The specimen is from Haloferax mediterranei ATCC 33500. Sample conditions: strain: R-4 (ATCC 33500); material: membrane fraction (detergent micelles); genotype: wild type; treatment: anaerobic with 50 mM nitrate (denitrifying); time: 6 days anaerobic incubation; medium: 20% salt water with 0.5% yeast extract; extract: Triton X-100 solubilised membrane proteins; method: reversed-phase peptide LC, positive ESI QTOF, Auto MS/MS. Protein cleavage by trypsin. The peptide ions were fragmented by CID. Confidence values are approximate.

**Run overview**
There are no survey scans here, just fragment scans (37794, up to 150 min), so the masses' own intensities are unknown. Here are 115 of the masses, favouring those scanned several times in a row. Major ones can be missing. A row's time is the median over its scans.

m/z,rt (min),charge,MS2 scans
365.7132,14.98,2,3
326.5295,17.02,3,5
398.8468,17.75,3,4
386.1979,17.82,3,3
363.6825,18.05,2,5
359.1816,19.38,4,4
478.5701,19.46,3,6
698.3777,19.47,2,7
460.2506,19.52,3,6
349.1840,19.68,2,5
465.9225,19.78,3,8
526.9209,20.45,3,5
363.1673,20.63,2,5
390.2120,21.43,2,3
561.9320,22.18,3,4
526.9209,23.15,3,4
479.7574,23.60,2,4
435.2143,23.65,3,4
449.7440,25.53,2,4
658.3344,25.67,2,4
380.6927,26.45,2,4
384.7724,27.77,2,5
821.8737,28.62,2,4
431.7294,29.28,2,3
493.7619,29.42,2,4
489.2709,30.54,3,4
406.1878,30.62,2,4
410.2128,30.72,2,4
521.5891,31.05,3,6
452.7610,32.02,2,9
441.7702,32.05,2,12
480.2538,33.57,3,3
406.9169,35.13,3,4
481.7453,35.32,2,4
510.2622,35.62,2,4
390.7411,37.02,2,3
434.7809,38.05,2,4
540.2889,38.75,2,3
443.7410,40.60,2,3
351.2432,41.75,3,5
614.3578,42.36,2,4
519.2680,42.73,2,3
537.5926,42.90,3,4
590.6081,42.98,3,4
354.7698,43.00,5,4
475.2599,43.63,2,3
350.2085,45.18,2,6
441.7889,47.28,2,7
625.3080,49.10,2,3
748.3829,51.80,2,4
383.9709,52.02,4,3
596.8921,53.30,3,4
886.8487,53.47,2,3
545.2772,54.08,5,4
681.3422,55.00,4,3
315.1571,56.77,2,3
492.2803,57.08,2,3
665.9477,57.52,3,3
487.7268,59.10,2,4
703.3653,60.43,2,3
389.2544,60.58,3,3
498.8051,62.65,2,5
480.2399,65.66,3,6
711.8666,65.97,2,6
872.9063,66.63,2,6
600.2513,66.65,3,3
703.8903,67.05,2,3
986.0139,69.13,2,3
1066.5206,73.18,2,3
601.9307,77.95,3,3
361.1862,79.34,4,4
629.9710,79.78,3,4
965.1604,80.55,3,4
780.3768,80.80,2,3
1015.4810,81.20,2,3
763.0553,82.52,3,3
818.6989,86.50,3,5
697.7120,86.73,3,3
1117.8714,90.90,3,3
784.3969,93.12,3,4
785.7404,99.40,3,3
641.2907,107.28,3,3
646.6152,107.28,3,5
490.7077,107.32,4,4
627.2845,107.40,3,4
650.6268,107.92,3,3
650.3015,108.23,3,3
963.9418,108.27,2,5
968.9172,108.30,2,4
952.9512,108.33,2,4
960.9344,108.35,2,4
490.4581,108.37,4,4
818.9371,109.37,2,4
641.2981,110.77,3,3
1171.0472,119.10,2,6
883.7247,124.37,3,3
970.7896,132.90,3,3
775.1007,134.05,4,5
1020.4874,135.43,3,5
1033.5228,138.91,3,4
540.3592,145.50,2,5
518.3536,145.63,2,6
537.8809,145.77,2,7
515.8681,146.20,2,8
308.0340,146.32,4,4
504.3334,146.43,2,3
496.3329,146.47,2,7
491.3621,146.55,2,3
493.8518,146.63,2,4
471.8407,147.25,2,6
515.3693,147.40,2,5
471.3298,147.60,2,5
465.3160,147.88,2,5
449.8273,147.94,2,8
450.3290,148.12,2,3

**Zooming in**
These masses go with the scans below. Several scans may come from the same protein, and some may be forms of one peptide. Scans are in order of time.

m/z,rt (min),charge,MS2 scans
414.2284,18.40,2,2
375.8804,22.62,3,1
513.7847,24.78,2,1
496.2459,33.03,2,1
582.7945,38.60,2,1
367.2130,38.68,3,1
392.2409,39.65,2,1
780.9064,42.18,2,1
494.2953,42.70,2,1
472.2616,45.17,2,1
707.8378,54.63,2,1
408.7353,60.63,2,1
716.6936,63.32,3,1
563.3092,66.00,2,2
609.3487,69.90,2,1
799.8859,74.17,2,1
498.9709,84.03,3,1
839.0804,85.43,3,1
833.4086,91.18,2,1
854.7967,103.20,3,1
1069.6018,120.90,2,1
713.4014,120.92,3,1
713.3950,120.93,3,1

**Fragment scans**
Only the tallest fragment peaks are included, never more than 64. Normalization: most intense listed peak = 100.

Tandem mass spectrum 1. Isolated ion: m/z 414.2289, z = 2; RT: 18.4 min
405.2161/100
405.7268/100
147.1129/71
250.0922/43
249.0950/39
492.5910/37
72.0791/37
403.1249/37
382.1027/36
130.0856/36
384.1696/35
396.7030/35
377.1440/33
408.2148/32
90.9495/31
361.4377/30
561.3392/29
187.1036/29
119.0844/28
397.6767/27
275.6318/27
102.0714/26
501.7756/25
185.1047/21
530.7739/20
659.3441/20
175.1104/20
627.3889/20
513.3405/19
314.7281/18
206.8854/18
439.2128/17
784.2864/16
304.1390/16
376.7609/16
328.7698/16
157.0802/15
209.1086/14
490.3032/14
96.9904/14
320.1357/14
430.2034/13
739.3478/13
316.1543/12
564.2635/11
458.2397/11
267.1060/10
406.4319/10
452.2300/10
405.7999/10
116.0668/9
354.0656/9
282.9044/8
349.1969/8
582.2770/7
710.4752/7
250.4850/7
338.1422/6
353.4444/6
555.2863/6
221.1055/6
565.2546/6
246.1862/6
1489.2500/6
Peptide call: EHALMVK (confidence 0.98)
From: ABC transporter substrate-binding protein (oppA, I3R5P9)
Labelled peaks: 72.08 V immonium; 130.09 y1-NH3; 147.11 y1; 249.10 b2-H2O; 267.11 b2; 320.14 b3-H2O; 338.14 b3; 405.22 p-H2O++; 490.30 y4; 561.34 y5; 564.26 b5-H2O; 582.28 b5

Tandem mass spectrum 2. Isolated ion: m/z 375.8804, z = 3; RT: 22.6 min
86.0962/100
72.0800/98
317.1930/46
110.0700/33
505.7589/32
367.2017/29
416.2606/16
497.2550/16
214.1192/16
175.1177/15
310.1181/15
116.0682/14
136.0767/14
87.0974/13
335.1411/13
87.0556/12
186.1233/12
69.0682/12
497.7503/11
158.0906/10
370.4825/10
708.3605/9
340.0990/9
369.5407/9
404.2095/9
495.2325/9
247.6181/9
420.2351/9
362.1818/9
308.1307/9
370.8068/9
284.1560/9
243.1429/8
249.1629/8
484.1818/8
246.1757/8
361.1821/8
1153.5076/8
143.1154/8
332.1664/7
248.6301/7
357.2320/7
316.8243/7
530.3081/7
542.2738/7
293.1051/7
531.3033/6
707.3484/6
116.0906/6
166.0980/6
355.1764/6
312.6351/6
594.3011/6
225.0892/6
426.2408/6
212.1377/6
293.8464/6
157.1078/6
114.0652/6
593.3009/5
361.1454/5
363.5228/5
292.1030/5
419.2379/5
Peptide call: GLDPNPLLMR (confidence 0.60)
From: ABC transporter substrate-binding protein (oppA, I3R5P9), if the peptide is right
Labelled peaks: 86.10 L/I immonium; 87.06 N immonium; 143.12 a2; 157.11 y1-H2O; 158.09 y1-NH3; 175.12 y1; 419.24 y3
Probable co-eluting peptide: IGDHAVNVAAR (3+), giving 317.19 y3; 416.26 y4; 530.31 y5; 593.30 b6; 707.35 b7

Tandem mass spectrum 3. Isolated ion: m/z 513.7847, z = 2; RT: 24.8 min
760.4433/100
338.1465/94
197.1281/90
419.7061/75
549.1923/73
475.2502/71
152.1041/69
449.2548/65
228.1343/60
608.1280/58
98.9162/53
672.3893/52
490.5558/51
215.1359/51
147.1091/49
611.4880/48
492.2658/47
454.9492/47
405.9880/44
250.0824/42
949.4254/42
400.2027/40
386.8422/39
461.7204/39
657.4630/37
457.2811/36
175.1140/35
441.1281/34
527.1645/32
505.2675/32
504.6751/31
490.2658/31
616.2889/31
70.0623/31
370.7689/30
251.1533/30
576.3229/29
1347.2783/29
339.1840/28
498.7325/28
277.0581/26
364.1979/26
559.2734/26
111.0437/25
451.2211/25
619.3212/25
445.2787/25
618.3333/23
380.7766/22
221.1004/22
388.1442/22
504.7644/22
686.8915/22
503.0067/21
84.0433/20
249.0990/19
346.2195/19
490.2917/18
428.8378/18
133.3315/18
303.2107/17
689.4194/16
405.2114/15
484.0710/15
Relative to scan 1, this peptide measures about 199.11 Da heavier. Recurring here: that scan's b3. Shifted by that mass: scan 1's y1 to 346.22 (y2 here), y4 to 689.42 (y5 here), y5 to 760.44 (y6 here).
Peptide call: EHALMVK[Carbamyl]R (confidence 0.90)
From: ABC transporter substrate-binding protein (oppA, I3R5P9)
Labelled peaks: 84.04 E-H2O immonium; 249.10 b2-H2O; 338.15 b3; 346.22 y2; 445.28 y3; 449.25 y7++; 451.22 b4; 504.76 p-H2O++; 505.27 p-NH3++; 576.32 y4; 672.39 y5-NH3; 689.42 y5; 760.44 y6

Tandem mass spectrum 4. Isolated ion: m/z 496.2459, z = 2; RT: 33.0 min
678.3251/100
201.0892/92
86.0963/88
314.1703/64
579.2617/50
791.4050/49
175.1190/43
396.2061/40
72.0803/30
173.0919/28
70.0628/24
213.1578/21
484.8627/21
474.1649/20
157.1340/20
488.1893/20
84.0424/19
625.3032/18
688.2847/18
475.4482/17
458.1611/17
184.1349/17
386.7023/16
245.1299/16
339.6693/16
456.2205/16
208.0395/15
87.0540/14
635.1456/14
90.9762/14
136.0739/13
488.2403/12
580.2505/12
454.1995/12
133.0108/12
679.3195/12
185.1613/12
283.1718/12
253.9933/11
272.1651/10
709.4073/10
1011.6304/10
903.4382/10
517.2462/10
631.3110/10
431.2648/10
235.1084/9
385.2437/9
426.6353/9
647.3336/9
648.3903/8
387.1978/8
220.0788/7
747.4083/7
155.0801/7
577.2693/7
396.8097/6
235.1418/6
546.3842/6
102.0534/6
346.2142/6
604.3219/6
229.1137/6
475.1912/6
Peptide call: AEIVSMGER (confidence 0.99)
From: Aspartokinase (lysC, I3R0J2)
Labelled peaks: 72.08 V immonium; 86.10 L/I immonium; 173.09 a2; 175.12 y1; 201.09 b2; 213.16 IV internal; 314.17 b3; 339.67 y6++; 387.20 y7-H2O++; 396.21 y7++; 475.19 y4-NH3; 579.26 y5; 631.31 b6; 678.33 y6; 791.41 y7; 903.44 y8-NH3

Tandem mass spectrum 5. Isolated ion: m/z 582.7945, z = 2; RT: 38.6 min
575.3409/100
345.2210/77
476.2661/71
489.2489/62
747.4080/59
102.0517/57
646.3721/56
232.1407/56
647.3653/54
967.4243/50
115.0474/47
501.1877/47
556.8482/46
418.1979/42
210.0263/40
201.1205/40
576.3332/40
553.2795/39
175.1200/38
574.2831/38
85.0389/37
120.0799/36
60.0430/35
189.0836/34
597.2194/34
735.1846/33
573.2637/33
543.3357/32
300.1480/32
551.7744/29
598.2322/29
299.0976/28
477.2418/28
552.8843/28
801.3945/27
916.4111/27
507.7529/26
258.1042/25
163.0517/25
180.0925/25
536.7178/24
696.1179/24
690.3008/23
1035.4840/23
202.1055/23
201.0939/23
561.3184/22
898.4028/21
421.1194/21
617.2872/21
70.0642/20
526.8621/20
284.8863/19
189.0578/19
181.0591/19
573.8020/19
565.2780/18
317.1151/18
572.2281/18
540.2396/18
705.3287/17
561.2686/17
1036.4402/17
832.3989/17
Peptide call: GGSDTTAVMLGR (confidence 0.90)
From: Aspartokinase (lysC, I3R0J2)
Labelled peaks: 175.12 y1; 232.14 y2; 299.10 b4-H2O; 317.12 b4; 345.22 y3; 476.27 y4; 501.19 b6-H2O; 572.23 b7-H2O; 574.28 p-NH3++; 575.34 y5; 646.37 y6; 747.41 y7

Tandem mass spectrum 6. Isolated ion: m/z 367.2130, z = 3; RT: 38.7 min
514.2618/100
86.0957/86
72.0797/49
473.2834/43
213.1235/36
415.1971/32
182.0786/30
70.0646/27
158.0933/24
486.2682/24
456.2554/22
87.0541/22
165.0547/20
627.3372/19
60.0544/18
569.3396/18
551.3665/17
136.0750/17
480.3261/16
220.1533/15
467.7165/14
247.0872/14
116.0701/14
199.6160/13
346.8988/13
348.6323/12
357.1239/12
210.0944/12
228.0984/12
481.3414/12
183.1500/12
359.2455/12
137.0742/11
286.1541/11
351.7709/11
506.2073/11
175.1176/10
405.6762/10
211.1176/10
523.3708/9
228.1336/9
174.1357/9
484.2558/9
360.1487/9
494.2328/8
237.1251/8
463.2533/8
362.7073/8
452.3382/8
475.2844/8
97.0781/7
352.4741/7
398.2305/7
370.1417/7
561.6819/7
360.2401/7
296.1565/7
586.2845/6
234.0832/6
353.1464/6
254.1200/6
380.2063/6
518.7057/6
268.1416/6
Peptide call: REEVLNALR (confidence 0.99)
From: CBS domain-containing protein (HFX_0995, I3R3A3)
Labelled peaks: 72.08 V immonium; 86.10 L/I immonium; 87.05 N immonium; 158.09 y1-NH3; 175.12 y1; 228.13 LN internal; 268.14 b2-H2O; 286.15 b2; 359.25 y3; 415.20 b3; 456.26 y4-NH3; 463.25 b8++; 473.28 y4; 486.27 a4; 514.26 b4; 569.34 y5-NH3; 627.34 b5

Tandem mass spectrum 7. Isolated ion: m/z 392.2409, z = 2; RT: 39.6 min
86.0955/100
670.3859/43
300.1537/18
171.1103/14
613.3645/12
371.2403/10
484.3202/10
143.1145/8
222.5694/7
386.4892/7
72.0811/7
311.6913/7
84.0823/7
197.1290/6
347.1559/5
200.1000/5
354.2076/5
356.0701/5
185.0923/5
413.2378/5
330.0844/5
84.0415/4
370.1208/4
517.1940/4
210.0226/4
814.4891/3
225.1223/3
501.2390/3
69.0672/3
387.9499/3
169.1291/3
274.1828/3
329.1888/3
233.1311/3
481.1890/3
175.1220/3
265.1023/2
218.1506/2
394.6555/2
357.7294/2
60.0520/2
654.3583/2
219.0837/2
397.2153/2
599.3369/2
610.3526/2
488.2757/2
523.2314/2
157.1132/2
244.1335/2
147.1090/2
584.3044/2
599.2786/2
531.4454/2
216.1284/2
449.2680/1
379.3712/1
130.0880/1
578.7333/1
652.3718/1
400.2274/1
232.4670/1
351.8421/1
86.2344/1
Peptide call: IGELPVR (confidence 0.99)
From: CBS domain-containing protein (HFX_0995, I3R3A3)
Labelled peaks: 72.08 V immonium; 86.10 L/I immonium; 171.11 b2; 175.12 y1; 197.13 PV internal; 274.18 y2; 300.15 b3; 354.21 y3-NH3; 371.24 y3; 413.24 b4; 484.32 y4; 613.36 y5; 652.37 y6-H2O; 670.39 y6

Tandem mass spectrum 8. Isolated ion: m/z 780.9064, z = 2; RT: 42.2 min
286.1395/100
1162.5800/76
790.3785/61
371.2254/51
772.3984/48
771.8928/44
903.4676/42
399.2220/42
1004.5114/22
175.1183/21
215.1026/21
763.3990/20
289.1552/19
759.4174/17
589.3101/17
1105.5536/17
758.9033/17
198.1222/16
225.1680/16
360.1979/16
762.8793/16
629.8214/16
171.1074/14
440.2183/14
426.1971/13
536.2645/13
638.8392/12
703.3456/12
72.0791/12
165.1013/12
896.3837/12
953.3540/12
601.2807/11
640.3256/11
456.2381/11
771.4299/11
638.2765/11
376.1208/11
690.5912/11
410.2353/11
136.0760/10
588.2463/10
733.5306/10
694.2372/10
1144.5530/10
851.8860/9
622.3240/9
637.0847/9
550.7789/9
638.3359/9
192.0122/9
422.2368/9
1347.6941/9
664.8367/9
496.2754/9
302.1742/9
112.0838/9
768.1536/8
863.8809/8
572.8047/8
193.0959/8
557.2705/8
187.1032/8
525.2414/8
Peptide call: VDAIGTTLSNTQANR (confidence 0.99)
From: ABC transporter substrate-binding protein (oppA, I3R5P9)
Labelled peaks: 72.08 V immonium; 175.12 y1; 215.10 b2; 286.14 b3; 360.20 y3; 371.23 a4; 399.22 b4; 456.24 b5; 589.31 y5; 629.82 y12-NH3++; 638.34 y12++; 638.84 y12++ isotope; 640.33 b7-H2O; 703.35 y6; 771.43 b8; 771.89 p-H2O++; 772.40 p-NH3++; 790.38 y7; 903.47 y8; 1004.51 y9; 1105.55 y10; 1144.55 y11-H2O; 1162.58 y11

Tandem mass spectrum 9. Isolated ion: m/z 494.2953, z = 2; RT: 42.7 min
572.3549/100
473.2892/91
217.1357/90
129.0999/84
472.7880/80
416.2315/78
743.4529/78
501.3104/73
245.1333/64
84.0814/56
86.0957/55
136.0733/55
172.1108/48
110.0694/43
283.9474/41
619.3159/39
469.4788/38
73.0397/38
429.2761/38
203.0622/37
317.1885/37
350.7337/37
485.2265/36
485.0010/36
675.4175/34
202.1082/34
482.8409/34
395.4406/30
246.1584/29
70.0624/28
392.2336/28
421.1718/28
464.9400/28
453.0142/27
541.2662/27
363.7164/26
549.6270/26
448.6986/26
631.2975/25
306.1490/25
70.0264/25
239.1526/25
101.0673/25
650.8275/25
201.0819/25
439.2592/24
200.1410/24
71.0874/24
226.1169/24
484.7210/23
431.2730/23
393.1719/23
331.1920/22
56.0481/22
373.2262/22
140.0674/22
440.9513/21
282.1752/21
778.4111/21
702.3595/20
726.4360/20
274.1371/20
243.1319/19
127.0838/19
Peptide call: MLK[Carbamyl]AALAAR (confidence 0.90)
From: Aspartokinase (lysC, I3R0J2)
Labelled peaks: 86.10 L/I immonium; 217.14 a2; 245.13 b2; 246.16 y2; 317.19 y3; 363.72 y7-NH3++; 416.23 b3; 501.31 y5; 572.35 y6; 726.44 y7-NH3; 743.45 y7

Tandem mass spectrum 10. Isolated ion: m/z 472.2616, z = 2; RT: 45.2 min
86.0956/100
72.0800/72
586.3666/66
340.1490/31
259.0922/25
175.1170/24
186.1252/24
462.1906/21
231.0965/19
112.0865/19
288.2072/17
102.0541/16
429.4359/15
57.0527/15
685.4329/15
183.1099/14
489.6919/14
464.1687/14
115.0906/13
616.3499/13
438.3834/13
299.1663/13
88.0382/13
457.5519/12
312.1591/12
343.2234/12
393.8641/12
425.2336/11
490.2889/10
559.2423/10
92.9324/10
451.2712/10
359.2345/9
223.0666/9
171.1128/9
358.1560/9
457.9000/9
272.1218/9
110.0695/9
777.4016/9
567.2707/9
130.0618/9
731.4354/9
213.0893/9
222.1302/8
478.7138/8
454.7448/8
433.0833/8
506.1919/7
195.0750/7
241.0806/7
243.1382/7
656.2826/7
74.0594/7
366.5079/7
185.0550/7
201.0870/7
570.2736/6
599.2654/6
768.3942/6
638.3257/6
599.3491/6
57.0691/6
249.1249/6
Against scan 6, the neutral mass is about 156.11 Da lighter. Recurring here: that scan's y1. Shifted by that mass: scan 6's b3 to 259.09 (b2 here), b4 to 358.16 (b3 here).
Peptide call: EEVLNALR (confidence 0.95)
From: CBS domain-containing protein (HFX_0995, I3R3A3)
Labelled peaks: 72.08 V immonium; 86.10 L/I immonium; 102.05 a1; 112.09 R-NH3 immonium; 175.12 y1; 231.10 a2; 241.08 b2-H2O; 259.09 b2; 288.21 y2; 340.15 b3-H2O; 343.22 y6++; 358.16 b3; 359.23 y3; 567.27 b5-H2O; 586.37 y5; 638.33 b6-H2O; 685.43 y6

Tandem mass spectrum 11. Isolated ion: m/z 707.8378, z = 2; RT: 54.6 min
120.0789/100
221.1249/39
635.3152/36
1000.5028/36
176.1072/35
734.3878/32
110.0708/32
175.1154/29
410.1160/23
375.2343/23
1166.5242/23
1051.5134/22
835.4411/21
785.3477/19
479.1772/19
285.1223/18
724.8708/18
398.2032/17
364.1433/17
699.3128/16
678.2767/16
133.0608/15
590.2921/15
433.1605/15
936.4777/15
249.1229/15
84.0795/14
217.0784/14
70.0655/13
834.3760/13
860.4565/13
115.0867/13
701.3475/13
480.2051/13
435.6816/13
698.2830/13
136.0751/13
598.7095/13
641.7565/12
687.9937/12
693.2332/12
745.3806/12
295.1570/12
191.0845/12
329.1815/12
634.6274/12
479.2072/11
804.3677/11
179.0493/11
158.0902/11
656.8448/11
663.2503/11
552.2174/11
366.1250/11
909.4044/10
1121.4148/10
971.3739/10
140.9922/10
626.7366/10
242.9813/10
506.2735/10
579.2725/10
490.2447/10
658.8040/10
Peptide call: FTDDTTVEMSLR (confidence 0.90)
From: ABC transporter substrate-binding protein (oppA, I3R5P9)
Labelled peaks: 120.08 F immonium; 158.09 y1-NH3; 221.12 a2; 249.12 b2; 364.14 b3; 375.23 y3; 479.18 b4; 506.27 y4; 635.32 y5; 663.25 b6-H2O; 699.31 p-NH3++; 734.39 y6; 835.44 y7; 936.48 y8; 1051.51 y9; 1166.52 y10

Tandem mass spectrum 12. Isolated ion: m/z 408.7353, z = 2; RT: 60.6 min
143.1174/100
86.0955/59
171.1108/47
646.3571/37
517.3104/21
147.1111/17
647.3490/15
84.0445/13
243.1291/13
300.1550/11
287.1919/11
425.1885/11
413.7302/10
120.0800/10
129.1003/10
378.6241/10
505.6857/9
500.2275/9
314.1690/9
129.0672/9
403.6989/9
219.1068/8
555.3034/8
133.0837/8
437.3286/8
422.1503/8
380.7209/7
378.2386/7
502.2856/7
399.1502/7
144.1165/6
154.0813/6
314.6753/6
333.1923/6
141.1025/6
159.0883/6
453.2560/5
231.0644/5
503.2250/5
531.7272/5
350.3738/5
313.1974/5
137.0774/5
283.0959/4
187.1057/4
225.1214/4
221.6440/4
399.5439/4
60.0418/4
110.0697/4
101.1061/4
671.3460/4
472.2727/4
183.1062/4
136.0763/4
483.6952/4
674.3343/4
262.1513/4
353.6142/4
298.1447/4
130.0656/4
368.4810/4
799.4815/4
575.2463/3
Peptide call: GLELAWK (confidence 0.75)
From: CBS domain-containing protein (HFX_0995, I3R3A3), if the peptide is right
Labelled peaks: 84.04 E-H2O immonium; 86.10 L/I immonium; 101.11 K immonium; 129.10 y1-H2O; 143.12 a2; 147.11 y1; 171.11 b2; 300.16 b3; 314.17 ELA internal; 314.68 y5-H2O++; 333.19 y2; 517.31 y4; 646.36 y5

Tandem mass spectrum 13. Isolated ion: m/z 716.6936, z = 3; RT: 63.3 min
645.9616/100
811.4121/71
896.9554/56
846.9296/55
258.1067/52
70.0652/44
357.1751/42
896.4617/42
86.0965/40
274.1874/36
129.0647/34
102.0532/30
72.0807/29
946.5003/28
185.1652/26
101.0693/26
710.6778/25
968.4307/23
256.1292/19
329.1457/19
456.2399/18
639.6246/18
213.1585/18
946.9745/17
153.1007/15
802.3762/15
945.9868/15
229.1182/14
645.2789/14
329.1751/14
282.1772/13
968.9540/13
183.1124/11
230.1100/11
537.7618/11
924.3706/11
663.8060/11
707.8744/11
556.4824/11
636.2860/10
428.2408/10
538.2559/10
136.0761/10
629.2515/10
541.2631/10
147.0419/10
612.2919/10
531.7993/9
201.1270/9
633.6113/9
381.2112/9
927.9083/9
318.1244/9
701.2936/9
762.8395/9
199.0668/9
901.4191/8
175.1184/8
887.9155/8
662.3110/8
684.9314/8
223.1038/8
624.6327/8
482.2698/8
Peptide call: GAEVVAPSALSYKDEELDVR (confidence 0.90)
From: Aspartokinase (lysC, I3R0J2)
Labelled peaks: 70.07 P immonium; 72.08 V immonium; 86.10 L/I immonium; 101.07 a2; 102.05 E immonium; 129.06 b2; 136.08 Y immonium; 175.12 y1; 229.12 EV internal; 230.11 a3; 256.13 APS internal; 258.11 b3; 274.19 y2; 357.18 b4; 456.24 b5; 811.41 y14++; 846.93 y15++; 896.46 y16++; 896.96 y16++ isotope; 945.99 y17++

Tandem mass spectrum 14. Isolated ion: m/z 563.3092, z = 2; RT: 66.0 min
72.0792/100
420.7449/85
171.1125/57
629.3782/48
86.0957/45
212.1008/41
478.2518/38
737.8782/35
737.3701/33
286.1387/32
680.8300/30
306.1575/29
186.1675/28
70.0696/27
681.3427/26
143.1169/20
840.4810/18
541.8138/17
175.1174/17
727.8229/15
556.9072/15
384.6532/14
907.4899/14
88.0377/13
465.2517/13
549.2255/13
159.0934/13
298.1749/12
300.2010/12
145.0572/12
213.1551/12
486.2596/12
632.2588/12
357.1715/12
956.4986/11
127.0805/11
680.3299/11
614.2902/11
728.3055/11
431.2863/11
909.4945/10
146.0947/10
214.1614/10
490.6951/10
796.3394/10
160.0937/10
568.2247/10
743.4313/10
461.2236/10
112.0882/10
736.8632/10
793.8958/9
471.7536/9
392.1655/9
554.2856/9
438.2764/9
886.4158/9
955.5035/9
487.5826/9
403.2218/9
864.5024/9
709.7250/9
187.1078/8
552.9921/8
Peptide call: GLDPNPLLMR (confidence 0.99)
From: ABC transporter substrate-binding protein (oppA, I3R5P9)
Labelled peaks: 86.10 L/I immonium; 88.04 D immonium; 112.09 R-NH3 immonium; 143.12 a2; 171.11 b2; 175.12 y1; 286.14 b3; 306.16 y2; 420.74 y7++; 478.25 y8++; 629.38 y5; 743.43 y6; 840.48 y7; 955.50 y8

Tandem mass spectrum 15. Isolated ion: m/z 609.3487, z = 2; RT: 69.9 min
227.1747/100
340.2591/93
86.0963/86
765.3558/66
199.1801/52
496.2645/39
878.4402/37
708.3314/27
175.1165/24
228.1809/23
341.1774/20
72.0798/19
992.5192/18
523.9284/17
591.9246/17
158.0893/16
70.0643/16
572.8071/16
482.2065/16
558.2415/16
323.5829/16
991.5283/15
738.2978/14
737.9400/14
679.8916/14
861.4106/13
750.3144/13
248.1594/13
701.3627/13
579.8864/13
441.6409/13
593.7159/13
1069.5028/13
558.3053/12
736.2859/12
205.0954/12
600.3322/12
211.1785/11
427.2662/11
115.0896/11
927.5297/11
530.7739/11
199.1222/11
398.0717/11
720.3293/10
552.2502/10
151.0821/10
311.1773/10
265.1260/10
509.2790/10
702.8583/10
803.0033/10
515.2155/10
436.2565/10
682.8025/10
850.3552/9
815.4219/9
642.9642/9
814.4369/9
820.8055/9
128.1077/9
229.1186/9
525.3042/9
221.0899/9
Peptide call: LLLLGGVEM[Oxidation]TR (confidence 0.99)
From: CBS domain-containing protein (HFX_0995, I3R3A3)
Labelled peaks: 72.08 V immonium; 86.10 L/I immonium; 158.09 y1-NH3; 175.12 y1; 199.18 a2; 227.17 b2; 229.12 VE internal; 340.26 b3; 496.26 y9++; 552.25 y4; 708.33 y6; 765.36 y7; 814.44 y8-CH4SO; 861.41 y8-NH3; 878.44 y8; 927.53 y9-CH4SO; 991.53 y9

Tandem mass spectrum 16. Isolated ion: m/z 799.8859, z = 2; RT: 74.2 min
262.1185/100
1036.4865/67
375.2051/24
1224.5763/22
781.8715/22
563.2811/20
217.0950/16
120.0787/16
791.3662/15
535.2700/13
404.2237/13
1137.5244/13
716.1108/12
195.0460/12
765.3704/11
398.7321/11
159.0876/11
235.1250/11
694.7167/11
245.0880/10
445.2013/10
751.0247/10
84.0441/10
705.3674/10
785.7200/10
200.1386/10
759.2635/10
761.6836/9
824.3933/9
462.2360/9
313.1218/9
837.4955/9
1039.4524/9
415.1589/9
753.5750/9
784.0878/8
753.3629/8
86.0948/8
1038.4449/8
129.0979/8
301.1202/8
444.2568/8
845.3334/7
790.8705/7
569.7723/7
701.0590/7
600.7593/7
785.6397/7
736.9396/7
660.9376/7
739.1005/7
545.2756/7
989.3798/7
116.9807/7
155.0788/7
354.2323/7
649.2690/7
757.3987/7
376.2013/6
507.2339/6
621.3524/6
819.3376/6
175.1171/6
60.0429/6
Peptide call: FNLSTPDAAFMTQR (confidence 0.99)
From: ABC transporter substrate-binding protein (oppA, I3R5P9)
Labelled peaks: 60.04 S immonium; 84.04 Q-NH3 immonium; 86.09 L/I immonium; 120.08 F immonium; 175.12 y1; 245.09 b2-NH3; 262.12 b2; 375.21 b3; 404.22 y3; 445.20 b4-NH3; 462.24 b4; 535.27 y4; 545.28 b5-H2O; 563.28 b5; 753.36 y6; 790.87 p-H2O++; 791.37 p-NH3++; 824.39 y7; 1036.49 y9; 1137.52 y10; 1224.58 y11

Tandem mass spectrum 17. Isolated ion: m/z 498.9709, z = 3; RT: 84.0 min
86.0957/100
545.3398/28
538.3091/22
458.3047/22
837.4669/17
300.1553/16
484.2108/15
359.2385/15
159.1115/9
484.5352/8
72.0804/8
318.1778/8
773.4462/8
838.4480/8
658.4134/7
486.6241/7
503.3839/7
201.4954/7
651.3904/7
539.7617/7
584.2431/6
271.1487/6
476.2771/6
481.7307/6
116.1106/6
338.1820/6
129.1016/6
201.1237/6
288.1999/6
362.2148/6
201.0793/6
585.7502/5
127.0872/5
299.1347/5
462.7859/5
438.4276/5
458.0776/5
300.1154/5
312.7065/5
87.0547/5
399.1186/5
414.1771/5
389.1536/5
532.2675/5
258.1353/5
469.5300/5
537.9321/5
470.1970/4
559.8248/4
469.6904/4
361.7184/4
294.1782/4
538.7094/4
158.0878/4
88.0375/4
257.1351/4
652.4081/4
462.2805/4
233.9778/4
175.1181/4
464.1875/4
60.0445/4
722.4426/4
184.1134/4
Peptide call: NRPGILADLSVALR (confidence 0.90)
From: Aspartokinase (lysC, I3R0J2)
Labelled peaks: 60.04 S immonium; 72.08 V immonium; 86.10 L/I immonium; 87.05 a1; 88.04 D immonium; 175.12 y1; 201.12 LS internal; 271.15 b2; 288.20 y2; 300.16 LAD internal; 359.24 y3; 361.72 b7++; 458.30 y4; 538.31 b5; 545.34 y5; 559.82 b11-H2O++; 651.39 b6; 658.41 y6; 722.44 b7; 773.45 y7; 837.47 b8

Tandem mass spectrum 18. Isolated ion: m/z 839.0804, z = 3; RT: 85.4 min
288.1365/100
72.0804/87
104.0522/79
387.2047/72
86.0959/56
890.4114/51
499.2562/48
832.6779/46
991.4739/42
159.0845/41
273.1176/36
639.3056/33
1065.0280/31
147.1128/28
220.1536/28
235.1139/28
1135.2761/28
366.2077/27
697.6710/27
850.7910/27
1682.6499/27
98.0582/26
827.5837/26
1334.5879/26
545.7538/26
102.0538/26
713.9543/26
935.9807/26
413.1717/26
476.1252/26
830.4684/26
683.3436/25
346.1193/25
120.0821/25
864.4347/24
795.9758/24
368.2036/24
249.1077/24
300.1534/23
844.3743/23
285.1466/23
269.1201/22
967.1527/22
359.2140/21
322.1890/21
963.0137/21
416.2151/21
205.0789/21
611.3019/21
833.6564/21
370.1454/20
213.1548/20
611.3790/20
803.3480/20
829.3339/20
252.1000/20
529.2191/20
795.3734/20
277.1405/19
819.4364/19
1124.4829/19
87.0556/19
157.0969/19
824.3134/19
Peptide call: GVMVPADEVVALSANATTEENLER (confidence 0.60)
From: CBS domain-containing protein (HFX_0995, I3R3A3), if the peptide is right
Labelled peaks: 72.08 V immonium; 86.10 L/I immonium; 87.06 N immonium; 102.05 E immonium; 104.05 M immonium; 157.10 b2; 273.12 SAN internal; 288.14 b3; 387.20 b4; 611.30 PADEVV internal; 890.41 y7; 991.47 y8; 1065.03 y20++

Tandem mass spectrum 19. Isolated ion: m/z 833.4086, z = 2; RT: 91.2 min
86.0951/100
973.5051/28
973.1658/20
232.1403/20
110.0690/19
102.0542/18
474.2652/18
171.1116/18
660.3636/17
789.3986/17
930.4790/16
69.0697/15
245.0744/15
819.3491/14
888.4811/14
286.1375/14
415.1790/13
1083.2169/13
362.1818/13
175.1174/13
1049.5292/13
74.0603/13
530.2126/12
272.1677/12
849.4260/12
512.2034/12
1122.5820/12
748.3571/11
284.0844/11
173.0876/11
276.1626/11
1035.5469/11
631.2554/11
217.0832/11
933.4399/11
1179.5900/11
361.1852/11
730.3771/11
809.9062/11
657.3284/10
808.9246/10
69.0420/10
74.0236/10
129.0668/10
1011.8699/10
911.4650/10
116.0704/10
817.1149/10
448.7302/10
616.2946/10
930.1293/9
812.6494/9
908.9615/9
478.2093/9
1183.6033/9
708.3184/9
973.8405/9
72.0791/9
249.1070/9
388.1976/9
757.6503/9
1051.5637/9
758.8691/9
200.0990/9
Peptide call: AVDEESFVESVLEGR (confidence 0.99)
From: ABC transporter substrate-binding protein (oppA, I3R5P9)
Labelled peaks: 72.08 V immonium; 86.10 L/I immonium; 102.05 E immonium; 171.11 b2; 175.12 y1; 232.14 y2; 286.14 b3; 361.19 y3; 415.18 b4; 474.27 y4; 631.26 b6; 660.36 y6; 748.36 y13++; 789.40 y7; 888.48 y8; 1035.55 y9; 1122.58 y10

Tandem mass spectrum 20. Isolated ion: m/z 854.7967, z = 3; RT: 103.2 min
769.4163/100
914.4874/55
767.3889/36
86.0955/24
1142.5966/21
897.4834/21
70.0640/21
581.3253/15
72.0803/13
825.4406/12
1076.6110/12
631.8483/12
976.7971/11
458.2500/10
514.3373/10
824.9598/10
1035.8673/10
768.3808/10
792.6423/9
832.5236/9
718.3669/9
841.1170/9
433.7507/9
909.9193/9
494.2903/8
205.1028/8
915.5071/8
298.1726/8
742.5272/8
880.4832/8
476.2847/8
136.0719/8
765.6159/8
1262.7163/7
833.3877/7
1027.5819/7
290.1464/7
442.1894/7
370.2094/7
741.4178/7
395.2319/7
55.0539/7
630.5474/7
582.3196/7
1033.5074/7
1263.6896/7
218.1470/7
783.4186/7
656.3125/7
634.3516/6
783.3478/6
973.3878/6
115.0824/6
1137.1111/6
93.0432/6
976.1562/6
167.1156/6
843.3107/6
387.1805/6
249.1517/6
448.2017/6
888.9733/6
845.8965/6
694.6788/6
Peptide call: RLDDVAVPPLSVSADLPVSDLIDR (confidence 0.90)
From: CBS domain-containing protein (HFX_0995, I3R3A3)
Labelled peaks: 70.06 P immonium; 72.08 V immonium; 86.10 L/I immonium; 290.15 y2; 298.17 PLS internal; 581.33 PPLSVS internal; 582.32 b11++; 631.85 b12++; 718.37 y6; 741.42 a7; 769.42 b7; 824.96 b16++; 888.97 y17-NH3++; 897.48 y17++; 914.49 y8; 1027.58 y9; 1076.61 b10; 1137.11 b22++; 1142.60 y10; 1262.72 b12

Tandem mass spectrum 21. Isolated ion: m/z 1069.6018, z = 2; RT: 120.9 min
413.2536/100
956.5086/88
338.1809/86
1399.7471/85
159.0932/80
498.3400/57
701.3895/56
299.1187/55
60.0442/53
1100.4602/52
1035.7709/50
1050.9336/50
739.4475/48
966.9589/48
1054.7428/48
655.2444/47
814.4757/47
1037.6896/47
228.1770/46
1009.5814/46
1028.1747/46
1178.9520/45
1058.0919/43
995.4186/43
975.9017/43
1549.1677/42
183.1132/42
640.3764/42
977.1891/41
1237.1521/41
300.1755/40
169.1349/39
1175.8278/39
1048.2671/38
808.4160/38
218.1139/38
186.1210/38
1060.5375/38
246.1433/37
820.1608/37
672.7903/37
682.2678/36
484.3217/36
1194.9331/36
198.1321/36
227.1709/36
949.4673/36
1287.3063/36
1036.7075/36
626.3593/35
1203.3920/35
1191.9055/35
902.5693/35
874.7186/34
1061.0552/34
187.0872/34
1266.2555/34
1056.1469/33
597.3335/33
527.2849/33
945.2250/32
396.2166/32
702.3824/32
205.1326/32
Peptide call: IIWINVGNVDSLIGALQQGK (confidence 0.90)
From: ABC transporter substrate-binding protein (oppA, I3R5P9)
Labelled peaks: 60.04 S immonium; 159.09 W immonium; 186.12 y2-H2O; 227.17 b2; 413.25 b3; 640.38 b5; 701.39 y7; 739.45 b6; 814.48 y8; 956.51 y18++; 1009.58 b9; 1399.75 y14

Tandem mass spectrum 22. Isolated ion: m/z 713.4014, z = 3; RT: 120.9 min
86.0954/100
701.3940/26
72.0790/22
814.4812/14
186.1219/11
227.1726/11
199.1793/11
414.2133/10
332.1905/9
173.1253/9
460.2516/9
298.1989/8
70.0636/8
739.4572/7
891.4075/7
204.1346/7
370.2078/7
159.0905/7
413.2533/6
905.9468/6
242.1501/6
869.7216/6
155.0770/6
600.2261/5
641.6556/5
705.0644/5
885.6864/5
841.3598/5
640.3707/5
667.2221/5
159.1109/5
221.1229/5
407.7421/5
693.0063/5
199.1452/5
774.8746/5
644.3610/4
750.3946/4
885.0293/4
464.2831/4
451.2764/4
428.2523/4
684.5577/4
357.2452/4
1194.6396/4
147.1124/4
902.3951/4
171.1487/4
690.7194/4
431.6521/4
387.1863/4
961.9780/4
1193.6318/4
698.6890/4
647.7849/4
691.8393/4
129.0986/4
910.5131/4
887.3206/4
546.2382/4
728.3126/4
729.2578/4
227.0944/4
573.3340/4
The same neutral mass as scan 21, at another charge and at about the same time. Recurring here: scan 21's b2, b3, b5, b6, y7 and y8.
Peptide call: IIWINVGNVDSLIGALQQGK (confidence 0.99)
From: ABC transporter substrate-binding protein (oppA, I3R5P9)
Labelled peaks: 72.08 V immonium; 86.10 L/I immonium; 147.11 y1; 159.09 W immonium; 186.12 y2-H2O; 199.18 a2; 204.13 y2; 227.17 b2; 242.15 LQ internal; 332.19 y3; 370.21 LQQ internal; 407.74 y8++; 413.25 b3; 414.21 WIN internal; 460.25 y4; 464.28 y9++; 573.33 y5; 640.37 b5; 644.36 y6; 701.39 y7; 739.46 b6; 814.48 y8; 910.51 b8; 1193.63 b11-H2O; 1194.64 b11-H2O isotope

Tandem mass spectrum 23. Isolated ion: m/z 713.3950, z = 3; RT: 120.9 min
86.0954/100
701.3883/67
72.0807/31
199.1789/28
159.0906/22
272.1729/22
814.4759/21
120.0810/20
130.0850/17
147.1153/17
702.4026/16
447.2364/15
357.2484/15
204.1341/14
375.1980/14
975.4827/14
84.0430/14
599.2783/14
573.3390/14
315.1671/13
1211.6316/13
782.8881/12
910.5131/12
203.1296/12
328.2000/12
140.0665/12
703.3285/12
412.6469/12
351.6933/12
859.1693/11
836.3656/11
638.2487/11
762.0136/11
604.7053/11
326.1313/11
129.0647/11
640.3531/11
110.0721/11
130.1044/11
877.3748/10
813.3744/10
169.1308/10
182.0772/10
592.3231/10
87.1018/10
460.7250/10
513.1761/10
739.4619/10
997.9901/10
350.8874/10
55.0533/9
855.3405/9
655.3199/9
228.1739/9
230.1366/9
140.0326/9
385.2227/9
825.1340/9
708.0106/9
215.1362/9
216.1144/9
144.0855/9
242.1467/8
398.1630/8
The same precursor as scan 22 and at about the same time. Shared peaks include scan 22's b6, b8, y1, y2, y5, y7 and y8.
Peptide call: IIWINVGNVDSLIGALQQGK (confidence 0.90)
From: ABC transporter substrate-binding protein (oppA, I3R5P9)
Labelled peaks: 72.08 V immonium; 84.04 Q-NH3 immonium; 86.10 L/I immonium; 129.06 GA internal; 130.09 y1-NH3; 147.12 y1; 159.09 W immonium; 199.18 a2; 204.13 y2; 315.17 y3-NH3; 573.34 y5; 701.39 y7; 739.46 b6; 814.48 y8; 910.51 b8; 1211.63 b11

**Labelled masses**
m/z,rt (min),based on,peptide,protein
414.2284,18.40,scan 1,EHALMVK,oppA
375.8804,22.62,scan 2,GLDPNPLLMR (uncertain),"oppA, if the peptide is right"
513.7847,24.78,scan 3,EHALMVK[Carbamyl]R,oppA
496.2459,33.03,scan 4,AEIVSMGER,lysC
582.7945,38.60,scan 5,GGSDTTAVMLGR,lysC
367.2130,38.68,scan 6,REEVLNALR,CBS domain-containing protein (I3R3A3)
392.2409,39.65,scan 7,IGELPVR,CBS domain-containing protein (I3R3A3)
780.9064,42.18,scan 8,VDAIGTTLSNTQANR,oppA
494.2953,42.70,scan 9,MLK[Carbamyl]AALAAR,lysC
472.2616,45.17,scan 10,EEVLNALR,CBS domain-containing protein (I3R3A3)
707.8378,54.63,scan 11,FTDDTTVEMSLR,oppA
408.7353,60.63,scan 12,GLELAWK (uncertain),"CBS domain-containing protein (I3R3A3), if the peptide is right"
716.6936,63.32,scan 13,GAEVVAPSALSYKDEELDVR,lysC
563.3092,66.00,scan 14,GLDPNPLLMR,oppA
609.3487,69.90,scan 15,LLLLGGVEM[Oxidation]TR,CBS domain-containing protein (I3R3A3)
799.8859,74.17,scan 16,FNLSTPDAAFMTQR,oppA
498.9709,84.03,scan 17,NRPGILADLSVALR,lysC
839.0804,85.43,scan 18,GVMVPADEVVALSANATTEENLER (uncertain),"CBS domain-containing protein (I3R3A3), if the peptide is right"
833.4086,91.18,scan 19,AVDEESFVESVLEGR,oppA
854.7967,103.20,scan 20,RLDDVAVPPLSVSADLPVSDLIDR,CBS domain-containing protein (I3R3A3)
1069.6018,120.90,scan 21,IIWINVGNVDSLIGALQQGK,oppA
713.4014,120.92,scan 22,IIWINVGNVDSLIGALQQGK,oppA
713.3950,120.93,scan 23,IIWINVGNVDSLIGALQQGK,oppA

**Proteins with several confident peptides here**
- Scans 1, 3, 8, 11, 14, 16, 19, 21, 22 and 23: 8 peptides of ABC transporter substrate-binding protein (oppA, I3R5P9). These scans cover residues 115-122, 167-176, 327-338, 389-402, 478-512 and 553-567 of its 648 residues. Scan 2 may belong here too.
- Scans 4, 5, 9, 13 and 17: 5 peptides of Aspartokinase (lysC, I3R0J2). These scans cover residues 63-71, 76-84, 149-160, 205-224 and 267-280 of its 392 residues.
- Scans 6, 7, 10, 15 and 20: 5 peptides of CBS domain-containing protein (HFX_0995, I3R3A3). These scans cover residues 163-173, 217-232 and 298-321 of its 365 residues. Scans 12 and 18 may belong here too.